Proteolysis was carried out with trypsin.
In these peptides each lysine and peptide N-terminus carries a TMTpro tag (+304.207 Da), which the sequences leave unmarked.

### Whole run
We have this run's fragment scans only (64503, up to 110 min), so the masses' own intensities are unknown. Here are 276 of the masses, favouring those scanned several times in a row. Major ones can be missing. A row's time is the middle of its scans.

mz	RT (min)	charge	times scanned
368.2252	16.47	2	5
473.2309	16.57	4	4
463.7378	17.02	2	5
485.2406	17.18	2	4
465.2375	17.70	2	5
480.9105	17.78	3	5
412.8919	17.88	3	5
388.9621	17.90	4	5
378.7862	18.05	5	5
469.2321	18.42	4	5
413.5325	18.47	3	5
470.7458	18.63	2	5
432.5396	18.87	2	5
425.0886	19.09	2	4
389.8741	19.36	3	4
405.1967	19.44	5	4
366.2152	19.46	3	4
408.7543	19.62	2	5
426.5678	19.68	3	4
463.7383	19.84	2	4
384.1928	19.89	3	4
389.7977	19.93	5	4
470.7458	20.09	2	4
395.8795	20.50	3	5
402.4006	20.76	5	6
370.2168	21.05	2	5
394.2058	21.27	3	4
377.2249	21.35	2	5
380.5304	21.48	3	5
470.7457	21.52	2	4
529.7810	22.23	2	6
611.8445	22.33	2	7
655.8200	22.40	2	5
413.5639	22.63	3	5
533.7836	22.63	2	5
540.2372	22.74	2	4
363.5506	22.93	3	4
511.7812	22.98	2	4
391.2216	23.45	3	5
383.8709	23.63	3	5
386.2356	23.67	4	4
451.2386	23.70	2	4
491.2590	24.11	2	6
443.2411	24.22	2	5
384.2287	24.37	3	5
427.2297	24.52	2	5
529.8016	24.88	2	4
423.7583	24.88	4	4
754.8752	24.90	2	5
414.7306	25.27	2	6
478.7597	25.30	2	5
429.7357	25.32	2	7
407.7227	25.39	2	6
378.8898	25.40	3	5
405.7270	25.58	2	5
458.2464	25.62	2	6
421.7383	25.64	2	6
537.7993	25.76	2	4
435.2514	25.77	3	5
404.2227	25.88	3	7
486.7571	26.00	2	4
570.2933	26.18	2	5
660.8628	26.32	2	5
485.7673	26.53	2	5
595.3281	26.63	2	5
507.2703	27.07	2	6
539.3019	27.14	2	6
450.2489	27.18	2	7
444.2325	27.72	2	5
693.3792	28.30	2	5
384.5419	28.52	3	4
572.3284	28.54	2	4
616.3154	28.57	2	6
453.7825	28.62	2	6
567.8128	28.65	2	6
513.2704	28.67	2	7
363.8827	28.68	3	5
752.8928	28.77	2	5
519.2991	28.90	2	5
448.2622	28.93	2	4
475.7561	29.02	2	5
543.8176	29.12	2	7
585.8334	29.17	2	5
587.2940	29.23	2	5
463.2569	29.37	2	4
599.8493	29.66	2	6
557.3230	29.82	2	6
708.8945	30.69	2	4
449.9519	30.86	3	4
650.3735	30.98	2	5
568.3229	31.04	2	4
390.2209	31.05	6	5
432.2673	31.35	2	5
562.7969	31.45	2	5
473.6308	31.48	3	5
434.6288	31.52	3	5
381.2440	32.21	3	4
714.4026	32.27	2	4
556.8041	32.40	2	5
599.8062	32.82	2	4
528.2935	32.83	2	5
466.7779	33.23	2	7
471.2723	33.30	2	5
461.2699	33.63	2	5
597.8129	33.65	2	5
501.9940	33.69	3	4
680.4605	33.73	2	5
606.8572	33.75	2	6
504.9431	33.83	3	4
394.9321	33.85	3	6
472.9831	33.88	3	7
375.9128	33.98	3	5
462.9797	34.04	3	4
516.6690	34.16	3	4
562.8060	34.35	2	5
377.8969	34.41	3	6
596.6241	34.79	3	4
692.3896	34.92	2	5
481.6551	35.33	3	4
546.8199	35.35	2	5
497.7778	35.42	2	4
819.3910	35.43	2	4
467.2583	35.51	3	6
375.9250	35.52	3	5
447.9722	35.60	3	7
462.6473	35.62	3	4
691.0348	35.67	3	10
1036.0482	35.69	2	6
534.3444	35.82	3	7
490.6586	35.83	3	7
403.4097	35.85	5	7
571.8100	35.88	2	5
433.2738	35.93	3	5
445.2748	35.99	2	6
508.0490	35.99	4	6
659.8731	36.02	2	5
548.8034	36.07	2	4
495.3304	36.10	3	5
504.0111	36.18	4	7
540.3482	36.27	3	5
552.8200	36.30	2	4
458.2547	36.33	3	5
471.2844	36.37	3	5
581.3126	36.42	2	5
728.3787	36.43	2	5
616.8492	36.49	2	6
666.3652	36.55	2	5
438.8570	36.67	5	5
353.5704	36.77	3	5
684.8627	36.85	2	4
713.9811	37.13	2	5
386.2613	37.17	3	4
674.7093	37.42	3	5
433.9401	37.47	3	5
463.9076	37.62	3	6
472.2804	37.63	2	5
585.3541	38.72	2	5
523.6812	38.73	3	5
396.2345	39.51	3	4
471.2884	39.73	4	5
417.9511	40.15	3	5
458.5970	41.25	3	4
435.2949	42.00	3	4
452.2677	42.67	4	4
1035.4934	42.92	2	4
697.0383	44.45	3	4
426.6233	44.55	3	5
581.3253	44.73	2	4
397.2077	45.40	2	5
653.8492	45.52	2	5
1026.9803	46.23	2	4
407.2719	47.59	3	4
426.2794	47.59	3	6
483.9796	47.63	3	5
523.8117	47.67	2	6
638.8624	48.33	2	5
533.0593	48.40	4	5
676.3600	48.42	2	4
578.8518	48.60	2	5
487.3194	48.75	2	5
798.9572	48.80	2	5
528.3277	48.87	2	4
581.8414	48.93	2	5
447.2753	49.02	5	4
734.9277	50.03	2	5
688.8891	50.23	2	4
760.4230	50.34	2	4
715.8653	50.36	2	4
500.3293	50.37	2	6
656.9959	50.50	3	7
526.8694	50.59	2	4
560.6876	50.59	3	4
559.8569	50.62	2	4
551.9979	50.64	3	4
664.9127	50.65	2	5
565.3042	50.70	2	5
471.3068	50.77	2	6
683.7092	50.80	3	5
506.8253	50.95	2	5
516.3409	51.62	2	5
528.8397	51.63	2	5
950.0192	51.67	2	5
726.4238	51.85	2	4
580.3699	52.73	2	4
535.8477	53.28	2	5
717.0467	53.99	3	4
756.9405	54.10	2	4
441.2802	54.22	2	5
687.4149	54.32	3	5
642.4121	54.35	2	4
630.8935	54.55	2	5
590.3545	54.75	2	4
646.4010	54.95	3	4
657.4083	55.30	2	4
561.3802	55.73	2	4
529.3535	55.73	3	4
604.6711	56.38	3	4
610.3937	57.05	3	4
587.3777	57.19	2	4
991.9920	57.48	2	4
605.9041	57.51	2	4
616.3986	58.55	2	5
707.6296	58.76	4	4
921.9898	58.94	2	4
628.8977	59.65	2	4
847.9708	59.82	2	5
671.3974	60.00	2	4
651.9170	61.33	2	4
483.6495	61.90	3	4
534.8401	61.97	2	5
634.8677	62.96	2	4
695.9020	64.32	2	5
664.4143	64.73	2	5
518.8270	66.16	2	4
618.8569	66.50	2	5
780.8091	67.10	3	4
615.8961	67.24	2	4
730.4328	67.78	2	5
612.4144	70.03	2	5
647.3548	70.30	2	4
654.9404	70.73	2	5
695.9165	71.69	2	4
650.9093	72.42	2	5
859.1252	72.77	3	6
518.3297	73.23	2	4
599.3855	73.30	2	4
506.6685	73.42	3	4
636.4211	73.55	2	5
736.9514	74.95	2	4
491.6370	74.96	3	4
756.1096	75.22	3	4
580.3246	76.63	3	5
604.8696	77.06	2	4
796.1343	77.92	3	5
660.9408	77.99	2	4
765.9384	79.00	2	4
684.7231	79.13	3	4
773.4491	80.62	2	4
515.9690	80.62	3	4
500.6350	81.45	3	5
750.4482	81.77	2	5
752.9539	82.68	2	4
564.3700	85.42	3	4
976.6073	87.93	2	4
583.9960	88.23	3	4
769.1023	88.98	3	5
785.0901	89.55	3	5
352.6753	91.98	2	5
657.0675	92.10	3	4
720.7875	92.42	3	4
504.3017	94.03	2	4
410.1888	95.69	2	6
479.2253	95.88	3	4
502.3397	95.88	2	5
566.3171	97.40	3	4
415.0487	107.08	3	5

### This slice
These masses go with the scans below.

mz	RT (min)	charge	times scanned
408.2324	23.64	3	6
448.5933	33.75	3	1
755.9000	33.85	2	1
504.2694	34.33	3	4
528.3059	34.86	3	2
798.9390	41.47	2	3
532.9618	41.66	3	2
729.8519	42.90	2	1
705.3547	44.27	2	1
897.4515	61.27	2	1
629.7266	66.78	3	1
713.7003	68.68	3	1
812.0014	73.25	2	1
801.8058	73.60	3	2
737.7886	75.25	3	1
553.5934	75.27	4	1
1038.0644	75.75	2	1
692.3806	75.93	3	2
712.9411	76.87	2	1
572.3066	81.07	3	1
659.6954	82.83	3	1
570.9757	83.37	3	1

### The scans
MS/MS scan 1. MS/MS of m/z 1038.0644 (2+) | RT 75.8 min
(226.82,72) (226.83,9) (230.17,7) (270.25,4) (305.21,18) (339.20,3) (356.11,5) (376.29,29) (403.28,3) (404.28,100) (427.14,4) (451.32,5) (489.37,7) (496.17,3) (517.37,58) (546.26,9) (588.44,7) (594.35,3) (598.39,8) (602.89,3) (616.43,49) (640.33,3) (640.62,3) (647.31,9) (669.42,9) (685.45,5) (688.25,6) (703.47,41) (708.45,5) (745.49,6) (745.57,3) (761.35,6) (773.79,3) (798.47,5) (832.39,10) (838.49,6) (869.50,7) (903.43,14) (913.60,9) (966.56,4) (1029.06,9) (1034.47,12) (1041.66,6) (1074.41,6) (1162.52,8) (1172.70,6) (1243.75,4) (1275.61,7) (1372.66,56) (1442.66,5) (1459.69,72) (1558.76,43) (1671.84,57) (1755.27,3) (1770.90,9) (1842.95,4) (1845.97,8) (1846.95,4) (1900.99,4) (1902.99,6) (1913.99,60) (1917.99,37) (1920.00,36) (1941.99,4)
Peak annotations: {"y5": 546.26, "y6": 647.31, "y7": 761.35, "y8": 832.39, "y9": 903.43, "y10": 1034.47, "y11": 1162.52, "y12": 1275.61, "y13": 1372.66, "y14": 1459.69, "y15": 1558.76, "y16": 1671.84, "b1": 404.28, "b2": 517.37, "b3": 616.43, "b4": 703.47, "b6": 913.60, "b7": 1041.66, "b8": 1172.70, "y14-NH3": 1442.66, "b4-H2O": 685.45, "a1": 376.29, "a2": 489.37, "a3": 588.44, "prec-H2O++": 1029.06, "int(PLQ)": 339.20, "tag ion": 305.21}
Match: VIVSPLQMAANTGGQER (0.99)

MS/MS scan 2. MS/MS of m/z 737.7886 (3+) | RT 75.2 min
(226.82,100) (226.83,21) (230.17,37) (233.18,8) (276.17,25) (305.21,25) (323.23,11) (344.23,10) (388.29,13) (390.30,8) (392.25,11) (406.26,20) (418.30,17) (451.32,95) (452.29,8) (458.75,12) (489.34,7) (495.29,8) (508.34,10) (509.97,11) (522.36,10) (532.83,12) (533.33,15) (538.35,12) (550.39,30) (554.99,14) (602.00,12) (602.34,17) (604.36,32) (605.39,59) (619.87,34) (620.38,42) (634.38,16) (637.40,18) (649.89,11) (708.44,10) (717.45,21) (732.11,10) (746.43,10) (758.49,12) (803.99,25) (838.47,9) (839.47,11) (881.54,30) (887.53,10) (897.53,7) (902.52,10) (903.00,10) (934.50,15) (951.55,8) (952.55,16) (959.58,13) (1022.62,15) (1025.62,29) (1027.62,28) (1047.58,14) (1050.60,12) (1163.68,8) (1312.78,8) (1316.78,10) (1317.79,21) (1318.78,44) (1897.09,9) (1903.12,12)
Peak annotations: {"y1": 451.32, "y2": 508.34, "y3": 605.39, "y11++": 897.53, "b1": 418.30, "b2": 489.34, "b3": 604.36, "b4": 717.45, "b6": 959.58, "b9++": 803.99, "a1": 390.30, "prec-NH3+++": 732.11, "tag ion": 305.21}
Match: LADILESKQPGK (0.99)

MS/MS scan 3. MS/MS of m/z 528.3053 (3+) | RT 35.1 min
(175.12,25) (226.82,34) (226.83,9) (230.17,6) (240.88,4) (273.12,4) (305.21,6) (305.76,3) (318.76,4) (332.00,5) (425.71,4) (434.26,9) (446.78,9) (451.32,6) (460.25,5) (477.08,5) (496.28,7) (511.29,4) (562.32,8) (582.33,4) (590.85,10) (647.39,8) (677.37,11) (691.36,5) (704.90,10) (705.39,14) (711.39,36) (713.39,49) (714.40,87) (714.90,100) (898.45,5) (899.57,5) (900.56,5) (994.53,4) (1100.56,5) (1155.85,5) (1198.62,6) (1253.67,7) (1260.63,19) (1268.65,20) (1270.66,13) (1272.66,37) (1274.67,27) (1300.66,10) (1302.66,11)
Peak annotations: {"y1": 175.12, "y4": 460.25, "y5++": 446.78, "y6++": 511.29, "b1": 434.26, "b2": 562.32, "b3": 691.36, "b5++": 590.85, "b6++": 647.39, "b7++": 704.90, "y2-NH3": 273.12, "b5-NH3++": 582.33, "tag ion": 305.21}
Match: EQEKGLDR (0.99)

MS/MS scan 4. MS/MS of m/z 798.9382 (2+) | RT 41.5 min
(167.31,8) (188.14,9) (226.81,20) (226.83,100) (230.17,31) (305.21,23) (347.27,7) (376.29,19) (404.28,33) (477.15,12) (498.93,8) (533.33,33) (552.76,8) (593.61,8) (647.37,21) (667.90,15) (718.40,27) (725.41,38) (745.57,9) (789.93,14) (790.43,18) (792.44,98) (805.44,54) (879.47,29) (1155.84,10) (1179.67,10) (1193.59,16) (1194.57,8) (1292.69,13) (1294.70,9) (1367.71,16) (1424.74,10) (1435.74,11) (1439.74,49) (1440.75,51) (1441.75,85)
Peak annotations: {"y4": 792.44, "y5": 879.47, "y8": 1193.59, "b1": 404.28, "b2": 533.33, "b3": 647.37, "b4": 718.40, "b5": 805.44, "b7++": 667.90, "b8++": 725.41, "a1": 376.29, "prec-H2O++": 789.93, "prec-NH3++": 790.43, "tag ion": 305.21}
Match: VENASPKDE (0.99)

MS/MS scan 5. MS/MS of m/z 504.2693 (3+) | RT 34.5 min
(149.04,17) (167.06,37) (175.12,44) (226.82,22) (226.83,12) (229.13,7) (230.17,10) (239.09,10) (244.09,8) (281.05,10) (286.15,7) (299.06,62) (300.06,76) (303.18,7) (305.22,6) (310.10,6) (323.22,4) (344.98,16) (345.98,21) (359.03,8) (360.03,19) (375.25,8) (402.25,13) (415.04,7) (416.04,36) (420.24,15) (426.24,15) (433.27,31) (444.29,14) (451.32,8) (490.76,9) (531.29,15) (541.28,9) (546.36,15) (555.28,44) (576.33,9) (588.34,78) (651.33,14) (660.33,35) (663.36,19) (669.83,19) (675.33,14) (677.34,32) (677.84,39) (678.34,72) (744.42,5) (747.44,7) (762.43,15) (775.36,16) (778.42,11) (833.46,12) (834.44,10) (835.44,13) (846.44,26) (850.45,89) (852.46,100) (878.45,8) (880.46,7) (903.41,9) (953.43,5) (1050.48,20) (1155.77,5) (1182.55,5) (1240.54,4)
Peak annotations: {"y1": 175.12, "y2": 303.18, "y3": 402.25, "y4": 531.29, "y5": 660.33, "y6": 775.36, "y7": 903.41, "y8": 1050.48, "b4++": 426.24, "b5++": 490.76, "b6++": 555.28, "y2-NH3": 286.15, "b4-H2O": 833.46, "b4-NH3": 834.44, "tag ion": 305.22}
Match: RFQDEEVQR (0.99)

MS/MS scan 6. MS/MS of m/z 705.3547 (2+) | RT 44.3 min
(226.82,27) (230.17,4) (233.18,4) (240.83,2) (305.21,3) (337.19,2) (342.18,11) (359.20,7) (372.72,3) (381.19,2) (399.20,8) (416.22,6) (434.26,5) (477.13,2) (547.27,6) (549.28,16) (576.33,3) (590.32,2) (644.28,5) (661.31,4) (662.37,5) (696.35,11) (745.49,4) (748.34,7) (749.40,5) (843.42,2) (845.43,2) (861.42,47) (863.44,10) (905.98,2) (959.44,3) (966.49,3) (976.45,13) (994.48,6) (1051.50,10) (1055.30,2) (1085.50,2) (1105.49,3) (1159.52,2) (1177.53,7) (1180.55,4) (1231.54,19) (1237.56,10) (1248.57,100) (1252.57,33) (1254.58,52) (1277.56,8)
Peak annotations: {"y3": 359.20, "y4": 416.22, "y5": 547.27, "y6": 661.31, "y7": 748.34, "y8": 861.42, "y9": 976.45, "b1": 434.26, "b2": 549.28, "b3": 662.37, "b4": 749.40, "b5": 863.44, "b6": 994.48, "b7": 1051.50, "y3-NH3": 342.18, "y4-NH3": 399.20, "y6-NH3": 644.28, "y8-H2O": 843.42, "b5-H2O": 845.43, "a6": 966.49, "prec-H2O++": 696.35, "tag ion": 305.21}
Match: EDLSNMGPSR (0.99)

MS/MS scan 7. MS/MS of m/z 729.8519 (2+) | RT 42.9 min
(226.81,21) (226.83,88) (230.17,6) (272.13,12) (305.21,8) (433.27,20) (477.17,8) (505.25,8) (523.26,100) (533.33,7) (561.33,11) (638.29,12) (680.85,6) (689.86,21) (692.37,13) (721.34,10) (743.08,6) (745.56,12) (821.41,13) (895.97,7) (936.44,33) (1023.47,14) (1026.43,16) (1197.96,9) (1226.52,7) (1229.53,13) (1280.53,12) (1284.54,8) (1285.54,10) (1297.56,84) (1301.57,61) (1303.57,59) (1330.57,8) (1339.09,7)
Peak annotations: {"y4": 523.26, "y5": 638.29, "y8": 1026.43, "b1": 433.27, "b2": 561.33, "b3": 692.37, "b4": 821.41, "b5": 936.44, "b6": 1023.47, "y2-NH3": 272.13, "y4-H2O": 505.25, "a2": 533.33, "prec-NH3++": 721.34, "tag ion": 305.21}
Match: QQMEDSFNR (0.99)

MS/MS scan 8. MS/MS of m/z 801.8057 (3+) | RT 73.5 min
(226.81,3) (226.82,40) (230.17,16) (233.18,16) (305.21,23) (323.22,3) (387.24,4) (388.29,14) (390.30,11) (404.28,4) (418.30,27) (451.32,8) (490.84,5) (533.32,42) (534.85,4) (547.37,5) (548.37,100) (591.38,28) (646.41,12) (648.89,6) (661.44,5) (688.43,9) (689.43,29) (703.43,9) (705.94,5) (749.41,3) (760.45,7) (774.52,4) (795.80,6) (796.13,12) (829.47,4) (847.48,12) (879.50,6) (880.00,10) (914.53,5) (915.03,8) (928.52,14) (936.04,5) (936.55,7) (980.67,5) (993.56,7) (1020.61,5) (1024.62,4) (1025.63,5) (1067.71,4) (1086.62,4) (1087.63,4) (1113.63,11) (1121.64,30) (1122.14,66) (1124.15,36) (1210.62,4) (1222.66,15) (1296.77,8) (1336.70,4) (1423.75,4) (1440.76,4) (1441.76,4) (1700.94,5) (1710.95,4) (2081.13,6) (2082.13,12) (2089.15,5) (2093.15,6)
Peak annotations: {"y1": 451.32, "y2": 548.37, "y3": 980.67, "y3++": 490.84, "y4": 1067.71, "y5++": 591.38, "y6": 1296.77, "y6++": 648.89, "y11++": 879.50, "y12++": 936.04, "y13++": 993.56, "b1": 418.30, "b2": 533.32, "b3": 646.41, "b4": 703.43, "b5": 760.45, "b6": 847.48, "b9": 1222.66, "b10": 1336.70, "b11": 1423.75, "b12++": 928.52, "b6-H2O": 829.47, "a1": 390.30, "prec-H2O+++": 795.80, "prec-NH3+++": 796.13, "int(DNSK)": 749.41, "tag ion": 305.21, "y11++ 13C": 880.00, "y12++ 13C": 936.55}
Match: IDLGGSFIDNSKPK (0.99)

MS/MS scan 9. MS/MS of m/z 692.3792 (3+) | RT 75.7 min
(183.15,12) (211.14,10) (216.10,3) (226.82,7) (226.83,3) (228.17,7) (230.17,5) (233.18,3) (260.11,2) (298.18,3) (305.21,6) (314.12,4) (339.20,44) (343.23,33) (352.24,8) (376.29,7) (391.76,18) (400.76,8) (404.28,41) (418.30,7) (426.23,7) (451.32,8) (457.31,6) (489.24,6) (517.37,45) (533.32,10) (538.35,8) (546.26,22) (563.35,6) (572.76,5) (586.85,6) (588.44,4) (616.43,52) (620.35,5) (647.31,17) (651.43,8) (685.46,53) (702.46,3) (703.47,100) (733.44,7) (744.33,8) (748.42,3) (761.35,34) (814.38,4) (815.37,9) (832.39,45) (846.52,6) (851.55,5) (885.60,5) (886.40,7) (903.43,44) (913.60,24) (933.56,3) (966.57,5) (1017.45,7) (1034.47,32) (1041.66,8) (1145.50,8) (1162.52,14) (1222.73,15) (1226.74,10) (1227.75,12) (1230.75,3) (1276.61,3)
Same neutral mass as scan 1, at another charge and at about the same time. Shared peaks include that scan's b7, y5, y6, y7, y8, y9, y10 and y11.
Peak annotations: {"y4": 489.24, "y5": 546.26, "y6": 647.31, "y7": 761.35, "y8": 832.39, "y9": 903.43, "y10": 1034.47, "y11": 1162.52, "b1": 404.28, "b2": 517.37, "b3": 616.43, "b4": 703.47, "b6": 913.60, "b7": 1041.66, "y7-NH3": 744.33, "y8-H2O": 814.38, "y8-NH3": 815.37, "y9-NH3": 886.40, "y10-NH3": 1017.45, "y11-NH3": 1145.50, "y11-H2O++": 572.76, "b4-H2O": 685.46, "a1": 376.29, "a3": 588.44, "a6": 885.60, "int(PL-CO)": 183.15, "int(PL)": 211.14, "int(NT)": 216.10, "int(QM)": 260.11, "int(SPL)": 298.18, "int(PLQ)": 339.20, "int(SPLQ)": 426.23, "tag ion": 305.21}
Match: VIVSPLQMAANTGGQER (0.99)
Apparently also in the isolation window: LDSILSK, 2+, precursor 692.44. Ions: y1 451.32, b2 533.32, y2 538.35, b3 620.35, y3 651.43, b4 733.44, b5 846.52, y5 851.55, b6 933.56, y6 966.57

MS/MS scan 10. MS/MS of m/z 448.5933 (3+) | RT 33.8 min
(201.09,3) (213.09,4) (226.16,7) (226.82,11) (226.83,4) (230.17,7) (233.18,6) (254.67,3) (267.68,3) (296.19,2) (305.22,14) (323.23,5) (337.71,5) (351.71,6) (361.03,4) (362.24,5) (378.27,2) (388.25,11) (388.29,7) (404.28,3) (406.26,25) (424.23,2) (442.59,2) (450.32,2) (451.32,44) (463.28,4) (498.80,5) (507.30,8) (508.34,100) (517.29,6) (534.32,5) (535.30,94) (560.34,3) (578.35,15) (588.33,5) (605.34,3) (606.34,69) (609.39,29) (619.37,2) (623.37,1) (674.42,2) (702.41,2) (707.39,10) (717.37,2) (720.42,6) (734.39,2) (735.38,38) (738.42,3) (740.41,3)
Peak annotations: {"y1": 451.32, "y1++": 226.16, "y2": 508.34, "y2++": 254.67, "y3": 609.39, "b1": 406.26, "b2": 535.30, "b3": 606.34, "b4": 735.38, "y3-H2O++": 296.19, "y4-H2O": 720.42, "b2-H2O": 517.29, "b3-H2O": 588.33, "b4-H2O": 717.37, "a1": 378.27, "a2": 507.30, "a3": 578.35, "a4": 707.39, "prec-H2O+++": 442.59, "int(EA)": 201.09, "tag ion": 305.22}
Match: TEAETGK (0.95)

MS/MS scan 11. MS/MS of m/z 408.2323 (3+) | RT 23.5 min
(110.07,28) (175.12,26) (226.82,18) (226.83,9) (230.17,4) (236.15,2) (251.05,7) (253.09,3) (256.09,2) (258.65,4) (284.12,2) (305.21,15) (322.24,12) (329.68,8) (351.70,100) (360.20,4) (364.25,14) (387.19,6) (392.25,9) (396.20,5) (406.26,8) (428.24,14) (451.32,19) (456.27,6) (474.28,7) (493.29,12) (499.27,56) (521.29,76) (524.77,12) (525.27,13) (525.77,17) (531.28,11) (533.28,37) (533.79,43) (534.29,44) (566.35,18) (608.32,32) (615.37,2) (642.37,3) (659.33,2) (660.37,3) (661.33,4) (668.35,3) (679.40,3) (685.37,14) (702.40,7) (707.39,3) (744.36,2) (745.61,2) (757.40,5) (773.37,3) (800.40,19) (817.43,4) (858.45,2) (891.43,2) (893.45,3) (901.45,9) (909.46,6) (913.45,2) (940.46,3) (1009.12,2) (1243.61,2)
Peak annotations: {"y1": 175.12, "y4++": 258.65, "y5": 615.37, "y6": 702.40, "y6++": 351.70, "y7": 817.43, "b1": 406.26, "b2": 521.29, "b3": 608.32, "b4": 707.39, "y3-NH3": 428.24, "y4-NH3": 499.27, "y6-NH3": 685.37, "y7-NH3": 800.40, "a2": 493.29, "a4": 679.40, "tag ion": 305.21}
Match: TDSVANRR (0.99)

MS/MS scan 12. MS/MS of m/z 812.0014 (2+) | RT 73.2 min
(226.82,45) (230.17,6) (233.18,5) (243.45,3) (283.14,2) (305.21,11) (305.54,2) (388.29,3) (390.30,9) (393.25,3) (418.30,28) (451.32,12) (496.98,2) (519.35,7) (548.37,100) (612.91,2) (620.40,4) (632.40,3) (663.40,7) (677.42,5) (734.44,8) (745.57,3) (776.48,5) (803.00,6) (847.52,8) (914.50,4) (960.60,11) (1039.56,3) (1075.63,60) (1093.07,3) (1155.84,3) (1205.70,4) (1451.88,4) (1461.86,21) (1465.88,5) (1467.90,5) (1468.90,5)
Peak annotations: {"y1": 451.32, "y2": 548.37, "y3": 663.40, "y4": 776.48, "y9": 1205.70, "b1": 418.30, "b2": 519.35, "b3": 620.40, "b4": 677.42, "b5": 734.44, "b6": 847.52, "b7": 960.60, "b8": 1075.63, "a1": 390.30, "prec-H2O++": 803.00, "tag ion": 305.21}
Match: LTTGGLLDPK (0.99)

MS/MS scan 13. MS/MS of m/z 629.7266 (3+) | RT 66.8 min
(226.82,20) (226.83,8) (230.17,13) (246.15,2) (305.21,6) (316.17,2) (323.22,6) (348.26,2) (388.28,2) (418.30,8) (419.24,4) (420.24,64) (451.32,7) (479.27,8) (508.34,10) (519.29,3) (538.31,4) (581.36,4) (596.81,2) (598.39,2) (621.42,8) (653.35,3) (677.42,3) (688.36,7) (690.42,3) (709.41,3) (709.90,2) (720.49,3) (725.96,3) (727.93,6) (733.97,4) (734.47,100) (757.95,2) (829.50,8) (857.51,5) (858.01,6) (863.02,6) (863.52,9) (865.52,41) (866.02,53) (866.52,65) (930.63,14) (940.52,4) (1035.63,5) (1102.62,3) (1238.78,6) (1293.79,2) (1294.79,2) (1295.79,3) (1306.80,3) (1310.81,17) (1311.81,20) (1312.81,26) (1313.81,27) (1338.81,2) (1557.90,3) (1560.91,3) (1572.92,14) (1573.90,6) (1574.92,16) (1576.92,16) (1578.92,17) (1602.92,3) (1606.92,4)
Peak annotations: {"y1": 451.32, "y2": 508.34, "y3": 621.42, "y4": 720.49, "y6": 930.63, "y11++": 734.47, "b1": 420.24, "b4": 688.36, "b6++": 479.27, "b10++": 690.42, "y10-NH3++": 677.42, "y11-NH3++": 725.96, "b6-NH3": 940.52, "b7-NH3++": 519.29, "int(PNGIR)": 538.31, "tag ion": 305.21}
Match: DPNGIRPLVLGK (0.99)

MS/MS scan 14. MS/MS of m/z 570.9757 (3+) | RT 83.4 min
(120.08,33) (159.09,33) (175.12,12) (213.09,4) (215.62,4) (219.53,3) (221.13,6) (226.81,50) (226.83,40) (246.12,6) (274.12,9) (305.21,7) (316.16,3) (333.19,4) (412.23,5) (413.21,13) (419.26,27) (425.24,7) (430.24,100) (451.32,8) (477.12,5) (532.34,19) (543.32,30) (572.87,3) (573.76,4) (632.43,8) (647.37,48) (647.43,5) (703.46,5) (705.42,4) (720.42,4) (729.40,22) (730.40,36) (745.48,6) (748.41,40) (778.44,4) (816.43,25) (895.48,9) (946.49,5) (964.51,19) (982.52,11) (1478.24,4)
Peak annotations: {"y1": 175.12, "y3": 333.19, "y4": 430.24, "y4++": 215.62, "y5": 543.32, "y6": 729.40, "y7": 816.43, "b1": 419.26, "b2": 532.34, "b3": 647.37, "b4": 748.41, "b5": 895.48, "b6": 982.52, "y3-NH3": 316.16, "y4-H2O": 412.23, "y4-NH3": 413.21, "b4-H2O": 730.40, "b6-H2O": 964.51, "a4": 720.42, "int(SW-CO)": 246.12, "int(SW)": 274.12, "immonium F": 120.08, "immonium W": 159.09, "tag ion": 305.21}
Match: NLDTFSWLPASR (0.99)

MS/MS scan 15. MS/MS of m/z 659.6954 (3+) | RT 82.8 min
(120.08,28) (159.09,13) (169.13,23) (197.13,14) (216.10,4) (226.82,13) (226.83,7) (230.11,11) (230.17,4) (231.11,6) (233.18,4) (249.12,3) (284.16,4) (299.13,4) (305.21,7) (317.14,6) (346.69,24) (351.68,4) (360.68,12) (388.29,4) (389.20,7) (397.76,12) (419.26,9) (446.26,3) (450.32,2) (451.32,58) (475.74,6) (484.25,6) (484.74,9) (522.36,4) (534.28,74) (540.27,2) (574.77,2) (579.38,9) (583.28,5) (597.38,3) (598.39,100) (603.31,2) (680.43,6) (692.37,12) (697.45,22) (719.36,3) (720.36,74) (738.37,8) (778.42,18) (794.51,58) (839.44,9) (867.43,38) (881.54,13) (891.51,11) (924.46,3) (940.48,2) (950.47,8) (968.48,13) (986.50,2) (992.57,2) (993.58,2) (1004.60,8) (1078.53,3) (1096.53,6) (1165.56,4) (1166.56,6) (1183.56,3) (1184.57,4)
Peak annotations: {"y1": 451.32, "y2": 598.39, "y3": 697.45, "y4": 794.51, "y4++": 397.76, "y5": 881.54, "b1": 419.26, "b2": 534.28, "b3": 720.36, "b4": 867.43, "b5": 968.48, "b6": 1096.53, "b7": 1183.56, "y3-NH3": 680.43, "y6-NH3": 992.57, "b5-H2O": 950.47, "b6-H2O": 1078.53, "b7-H2O": 1165.56, "a3": 692.37, "a4": 839.44, "a5": 940.48, "int(PV-CO)": 169.13, "int(PV)": 197.13, "int(QS)": 216.10, "int(TQ)": 230.11, "int(FT-H2O)": 231.11, "int(FT)": 249.12, "int(SPV)": 284.16, "int(TQS-H2O)": 299.13, "int(TQS)": 317.14, "immonium F": 120.08, "immonium W": 159.09, "tag ion": 305.21, "y6-NH3 13C": 993.58, "b7-H2O 13C": 1166.56, "b7 13C": 1184.57}
Match: NDWFTQSPVFK (0.99)

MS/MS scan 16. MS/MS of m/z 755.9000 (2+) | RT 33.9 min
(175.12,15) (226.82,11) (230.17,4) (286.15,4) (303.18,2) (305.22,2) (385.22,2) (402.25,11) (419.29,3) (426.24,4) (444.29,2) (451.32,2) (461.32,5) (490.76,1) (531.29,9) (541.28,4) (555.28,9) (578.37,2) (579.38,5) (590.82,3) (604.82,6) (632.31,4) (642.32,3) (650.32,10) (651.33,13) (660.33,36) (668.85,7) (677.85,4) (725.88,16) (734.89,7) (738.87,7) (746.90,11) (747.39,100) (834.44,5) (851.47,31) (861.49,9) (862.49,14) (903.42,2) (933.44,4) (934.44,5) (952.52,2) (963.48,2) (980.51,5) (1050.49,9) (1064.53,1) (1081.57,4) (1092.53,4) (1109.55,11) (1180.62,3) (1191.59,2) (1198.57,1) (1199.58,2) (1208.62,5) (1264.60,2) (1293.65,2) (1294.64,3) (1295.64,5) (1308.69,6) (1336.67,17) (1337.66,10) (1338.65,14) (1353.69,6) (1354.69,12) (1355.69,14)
The same neutral mass as scan 5, at another charge. Recurring here: that scan's b6++, y1, y2, y3, y4, y5, y7 and y8.
Peak annotations: {"y1": 175.12, "y2": 303.18, "y3": 402.25, "y4": 531.29, "y5": 660.33, "y7": 903.42, "y8": 1050.49, "b1": 461.32, "b4": 851.47, "b4++": 426.24, "b5": 980.51, "b5++": 490.76, "b6": 1109.55, "b6++": 555.28, "b7": 1208.62, "b7++": 604.82, "b8++": 668.85, "y2-NH3": 286.15, "y3-NH3": 385.22, "y5-H2O": 642.32, "b4-NH3": 834.44, "b5-NH3": 963.48, "b6-NH3": 1092.53, "b7-NH3": 1191.59, "a5": 952.52, "a7": 1180.62, "prec-H2O++": 746.90, "prec-NH3++": 747.39, "tag ion": 305.22}
Match: RFQDEEVQR (0.99)

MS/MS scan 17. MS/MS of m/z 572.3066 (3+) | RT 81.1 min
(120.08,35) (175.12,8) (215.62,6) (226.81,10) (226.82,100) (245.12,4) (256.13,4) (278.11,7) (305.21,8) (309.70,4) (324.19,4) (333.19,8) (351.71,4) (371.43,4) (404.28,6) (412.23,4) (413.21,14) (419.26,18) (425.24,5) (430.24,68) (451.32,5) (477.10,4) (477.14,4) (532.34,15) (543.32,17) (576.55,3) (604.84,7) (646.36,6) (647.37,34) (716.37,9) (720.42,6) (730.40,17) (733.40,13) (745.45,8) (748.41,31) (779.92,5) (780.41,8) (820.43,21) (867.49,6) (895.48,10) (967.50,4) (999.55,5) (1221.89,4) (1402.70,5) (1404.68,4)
Compared with scan 14, this peptide measures about 3.99 Da heavier. Recurring here: scan 14's b3, b4, b5, y1, y3, y4, y4++ and y5. Moved by the same mass: that scan's y6 to 733.40, y7 to 820.43.
Peak annotations: {"y1": 175.12, "y3": 333.19, "y4": 430.24, "y4++": 215.62, "y5": 543.32, "y6": 733.40, "y7": 820.43, "y8": 967.50, "b1": 419.26, "b2": 532.34, "b3": 647.37, "b4": 748.41, "b5": 895.48, "y2-NH3": 245.12, "y4-H2O": 412.23, "y4-NH3": 413.21, "y6-NH3": 716.37, "b4-H2O": 730.40, "a4": 720.42, "a5": 867.49, "int(PAS)": 256.13, "int(SW(+3.99))": 278.11, "immonium F": 120.08, "tag ion": 305.21}
Match: NLDTFSW(+3.99)LPASR (0.90)

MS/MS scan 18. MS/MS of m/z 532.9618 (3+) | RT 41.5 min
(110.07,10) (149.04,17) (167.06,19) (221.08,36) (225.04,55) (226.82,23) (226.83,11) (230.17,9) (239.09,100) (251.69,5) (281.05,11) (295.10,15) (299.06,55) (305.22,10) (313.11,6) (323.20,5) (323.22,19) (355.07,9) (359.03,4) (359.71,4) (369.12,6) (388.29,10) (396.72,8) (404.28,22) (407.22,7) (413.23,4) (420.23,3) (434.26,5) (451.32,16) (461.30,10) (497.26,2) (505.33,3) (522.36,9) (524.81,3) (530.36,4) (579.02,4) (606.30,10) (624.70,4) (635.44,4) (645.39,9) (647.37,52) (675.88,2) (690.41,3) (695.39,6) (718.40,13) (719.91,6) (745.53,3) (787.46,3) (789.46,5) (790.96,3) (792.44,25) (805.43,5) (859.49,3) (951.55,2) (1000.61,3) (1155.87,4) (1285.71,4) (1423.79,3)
The same neutral mass as scan 4, in a different charge state and at about the same time. The peaks in common include that scan's b1, b3, b4, b5 and y4.
Peak annotations: {"y3": 695.39, "y4": 792.44, "y4++": 396.72, "b1": 404.28, "b3": 647.37, "b4": 718.40, "b5": 805.43, "a2": 505.33, "a4": 690.41, "tag ion": 305.22}
Match: VENASPKDE (0.98)

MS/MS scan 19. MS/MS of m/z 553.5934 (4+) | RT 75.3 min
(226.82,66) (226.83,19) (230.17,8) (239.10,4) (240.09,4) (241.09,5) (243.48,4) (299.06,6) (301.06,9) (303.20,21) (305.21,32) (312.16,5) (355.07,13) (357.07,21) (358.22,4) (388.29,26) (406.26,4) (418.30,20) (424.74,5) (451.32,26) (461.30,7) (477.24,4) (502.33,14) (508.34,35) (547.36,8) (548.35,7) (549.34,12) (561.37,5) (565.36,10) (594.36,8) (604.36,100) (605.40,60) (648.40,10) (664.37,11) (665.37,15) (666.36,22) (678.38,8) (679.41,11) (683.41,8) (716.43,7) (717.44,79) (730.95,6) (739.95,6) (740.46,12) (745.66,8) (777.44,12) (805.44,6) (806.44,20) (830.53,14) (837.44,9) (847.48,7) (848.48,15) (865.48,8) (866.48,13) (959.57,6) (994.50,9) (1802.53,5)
Same neutral mass as scan 2, at another charge and at about the same time. The peaks in common include that scan's b1, b3, b4, b6, y1, y2 and y3.
Peak annotations: {"y1": 451.32, "y2": 508.34, "y3": 605.40, "y3++": 303.20, "b1": 418.30, "b3": 604.36, "b4": 717.44, "b5": 830.53, "b6": 959.57, "b8++": 739.95, "y4-NH3": 716.43, "b8-H2O++": 730.95, "prec-NH3++++": 549.34, "int(KQ)": 561.37, "int(SKQ)": 648.40, "int(ESKQ)": 777.44, "tag ion": 305.21}
Match: LADILESKQPGK (0.99)

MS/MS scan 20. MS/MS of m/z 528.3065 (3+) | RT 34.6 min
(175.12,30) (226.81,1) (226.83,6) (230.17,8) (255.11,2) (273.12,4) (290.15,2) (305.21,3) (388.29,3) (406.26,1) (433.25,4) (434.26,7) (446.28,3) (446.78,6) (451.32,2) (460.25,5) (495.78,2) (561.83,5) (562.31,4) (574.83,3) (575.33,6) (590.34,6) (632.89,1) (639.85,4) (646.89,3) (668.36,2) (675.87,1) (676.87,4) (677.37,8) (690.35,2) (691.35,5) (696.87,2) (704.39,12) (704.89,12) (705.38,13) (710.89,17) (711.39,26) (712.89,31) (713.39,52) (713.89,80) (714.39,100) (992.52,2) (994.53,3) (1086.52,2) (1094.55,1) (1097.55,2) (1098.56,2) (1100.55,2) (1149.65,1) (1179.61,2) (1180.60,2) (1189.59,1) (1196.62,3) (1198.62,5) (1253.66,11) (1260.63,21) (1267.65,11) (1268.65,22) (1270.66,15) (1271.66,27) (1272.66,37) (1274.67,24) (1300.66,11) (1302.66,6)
The same precursor as scan 3. The peaks in common include that scan's b1, b2, b3, y1, y4 and y5++.
Peak annotations: {"y1": 175.12, "y2": 290.15, "y4": 460.25, "y5++": 446.78, "y7": 1149.65, "y7++": 575.33, "b1": 434.26, "b2": 562.31, "b3": 691.35, "y2-NH3": 273.12, "a1": 406.26, "tag ion": 305.21}
Match: EQEKGLDR (0.90)

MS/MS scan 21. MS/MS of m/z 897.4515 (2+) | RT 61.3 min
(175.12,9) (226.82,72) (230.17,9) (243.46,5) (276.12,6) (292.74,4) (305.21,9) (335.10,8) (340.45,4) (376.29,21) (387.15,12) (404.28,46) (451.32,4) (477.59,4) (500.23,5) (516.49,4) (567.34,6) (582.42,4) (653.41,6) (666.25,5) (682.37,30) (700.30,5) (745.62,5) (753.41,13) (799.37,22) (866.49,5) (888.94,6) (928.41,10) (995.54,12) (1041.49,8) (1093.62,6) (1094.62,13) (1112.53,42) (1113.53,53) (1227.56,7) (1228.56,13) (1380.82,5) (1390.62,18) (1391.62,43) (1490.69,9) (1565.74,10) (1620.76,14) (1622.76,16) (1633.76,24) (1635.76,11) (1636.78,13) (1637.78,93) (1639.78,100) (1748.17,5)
Peak annotations: {"y1": 175.12, "y6": 700.30, "y7": 799.37, "y8": 928.41, "y9": 1041.49, "y10": 1112.53, "y11": 1227.56, "y12": 1390.62, "b1": 404.28, "b2": 567.34, "b3": 682.37, "b4": 753.41, "b5": 866.49, "b6": 995.54, "a1": 376.29, "prec-NH3++": 888.94, "tag ion": 305.21, "y10 13C": 1113.53}
Match: VYDALEVQN(-17.03)GNER (0.30); else VYDALEVQNGN(-17.03)ER (0.30); else VYDALEVQ(-17.03)NGNER (0.15)
The fragments leave the site open.

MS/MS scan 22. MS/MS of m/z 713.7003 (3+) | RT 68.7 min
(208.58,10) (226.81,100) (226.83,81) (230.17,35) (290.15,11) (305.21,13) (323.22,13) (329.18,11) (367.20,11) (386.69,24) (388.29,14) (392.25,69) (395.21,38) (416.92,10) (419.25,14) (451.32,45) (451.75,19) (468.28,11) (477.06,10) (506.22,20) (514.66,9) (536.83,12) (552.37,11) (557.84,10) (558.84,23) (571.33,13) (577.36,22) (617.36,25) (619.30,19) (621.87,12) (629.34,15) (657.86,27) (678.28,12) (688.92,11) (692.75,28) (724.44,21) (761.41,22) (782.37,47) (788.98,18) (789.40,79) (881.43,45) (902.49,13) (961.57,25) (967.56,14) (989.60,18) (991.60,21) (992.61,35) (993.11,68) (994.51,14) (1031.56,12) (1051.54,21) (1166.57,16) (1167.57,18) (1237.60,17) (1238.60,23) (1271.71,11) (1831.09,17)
Peak annotations: {"y2": 290.15, "y4": 506.22, "y5": 619.30, "y6": 782.37, "y7": 881.43, "y8": 994.51, "y9": 1051.54, "y10": 1166.57, "y11": 1237.60, "b1": 392.25, "b3": 617.36, "b5": 789.40, "b6": 902.49, "a5": 761.41, "tag ion": 305.21, "y10 13C": 1167.57, "y11 13C": 1238.60}
Match: SPQDGLAN(+0.98)GIVYISEDR (0.90)

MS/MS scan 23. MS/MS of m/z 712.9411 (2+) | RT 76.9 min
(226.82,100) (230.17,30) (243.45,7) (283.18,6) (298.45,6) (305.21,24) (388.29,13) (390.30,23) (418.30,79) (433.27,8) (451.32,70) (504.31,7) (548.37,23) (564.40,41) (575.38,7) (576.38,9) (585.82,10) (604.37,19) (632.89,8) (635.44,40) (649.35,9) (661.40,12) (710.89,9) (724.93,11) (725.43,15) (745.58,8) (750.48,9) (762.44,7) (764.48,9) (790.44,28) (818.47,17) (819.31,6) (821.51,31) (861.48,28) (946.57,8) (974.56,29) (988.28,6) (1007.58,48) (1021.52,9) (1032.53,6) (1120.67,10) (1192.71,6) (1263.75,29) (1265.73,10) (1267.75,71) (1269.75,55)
Peak annotations: {"y1": 451.32, "y2": 564.40, "y3": 635.44, "y4": 764.48, "y5": 821.51, "y6": 1007.58, "b1": 418.30, "b2": 604.37, "b3": 661.40, "b4": 790.44, "b5": 861.48, "b6": 974.56, "a1": 390.30, "a2": 576.38, "a4": 762.44, "a6": 946.57, "tag ion": 305.21}
Match: LWGEALK (0.99)

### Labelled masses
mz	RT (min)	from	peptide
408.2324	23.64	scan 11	TDSVANRR
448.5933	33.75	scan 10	TEAETGK
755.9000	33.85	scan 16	RFQDEEVQR
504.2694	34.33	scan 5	RFQDEEVQR
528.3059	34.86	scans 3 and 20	EQEKGLDR
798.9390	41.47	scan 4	VENASPKDE
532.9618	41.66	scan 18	VENASPKDE
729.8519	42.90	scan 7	QQMEDSFNR
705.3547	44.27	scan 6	EDLSNMGPSR
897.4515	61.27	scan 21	VYDALEVQN(-17.03)GNER (only a guess)
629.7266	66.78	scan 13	DPNGIRPLVLGK
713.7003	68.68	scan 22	SPQDGLAN(+0.98)GIVYISEDR
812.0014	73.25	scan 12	LTTGGLLDPK
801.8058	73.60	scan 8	IDLGGSFIDNSKPK
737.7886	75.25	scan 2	LADILESKQPGK
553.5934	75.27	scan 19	LADILESKQPGK
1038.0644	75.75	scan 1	VIVSPLQMAANTGGQER
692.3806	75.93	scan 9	VIVSPLQMAANTGGQER
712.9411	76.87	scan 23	LWGEALK
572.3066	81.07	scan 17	NLDTFSW(+3.99)LPASR
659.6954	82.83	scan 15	NDWFTQSPVFK
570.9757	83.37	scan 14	NLDTFSWLPASR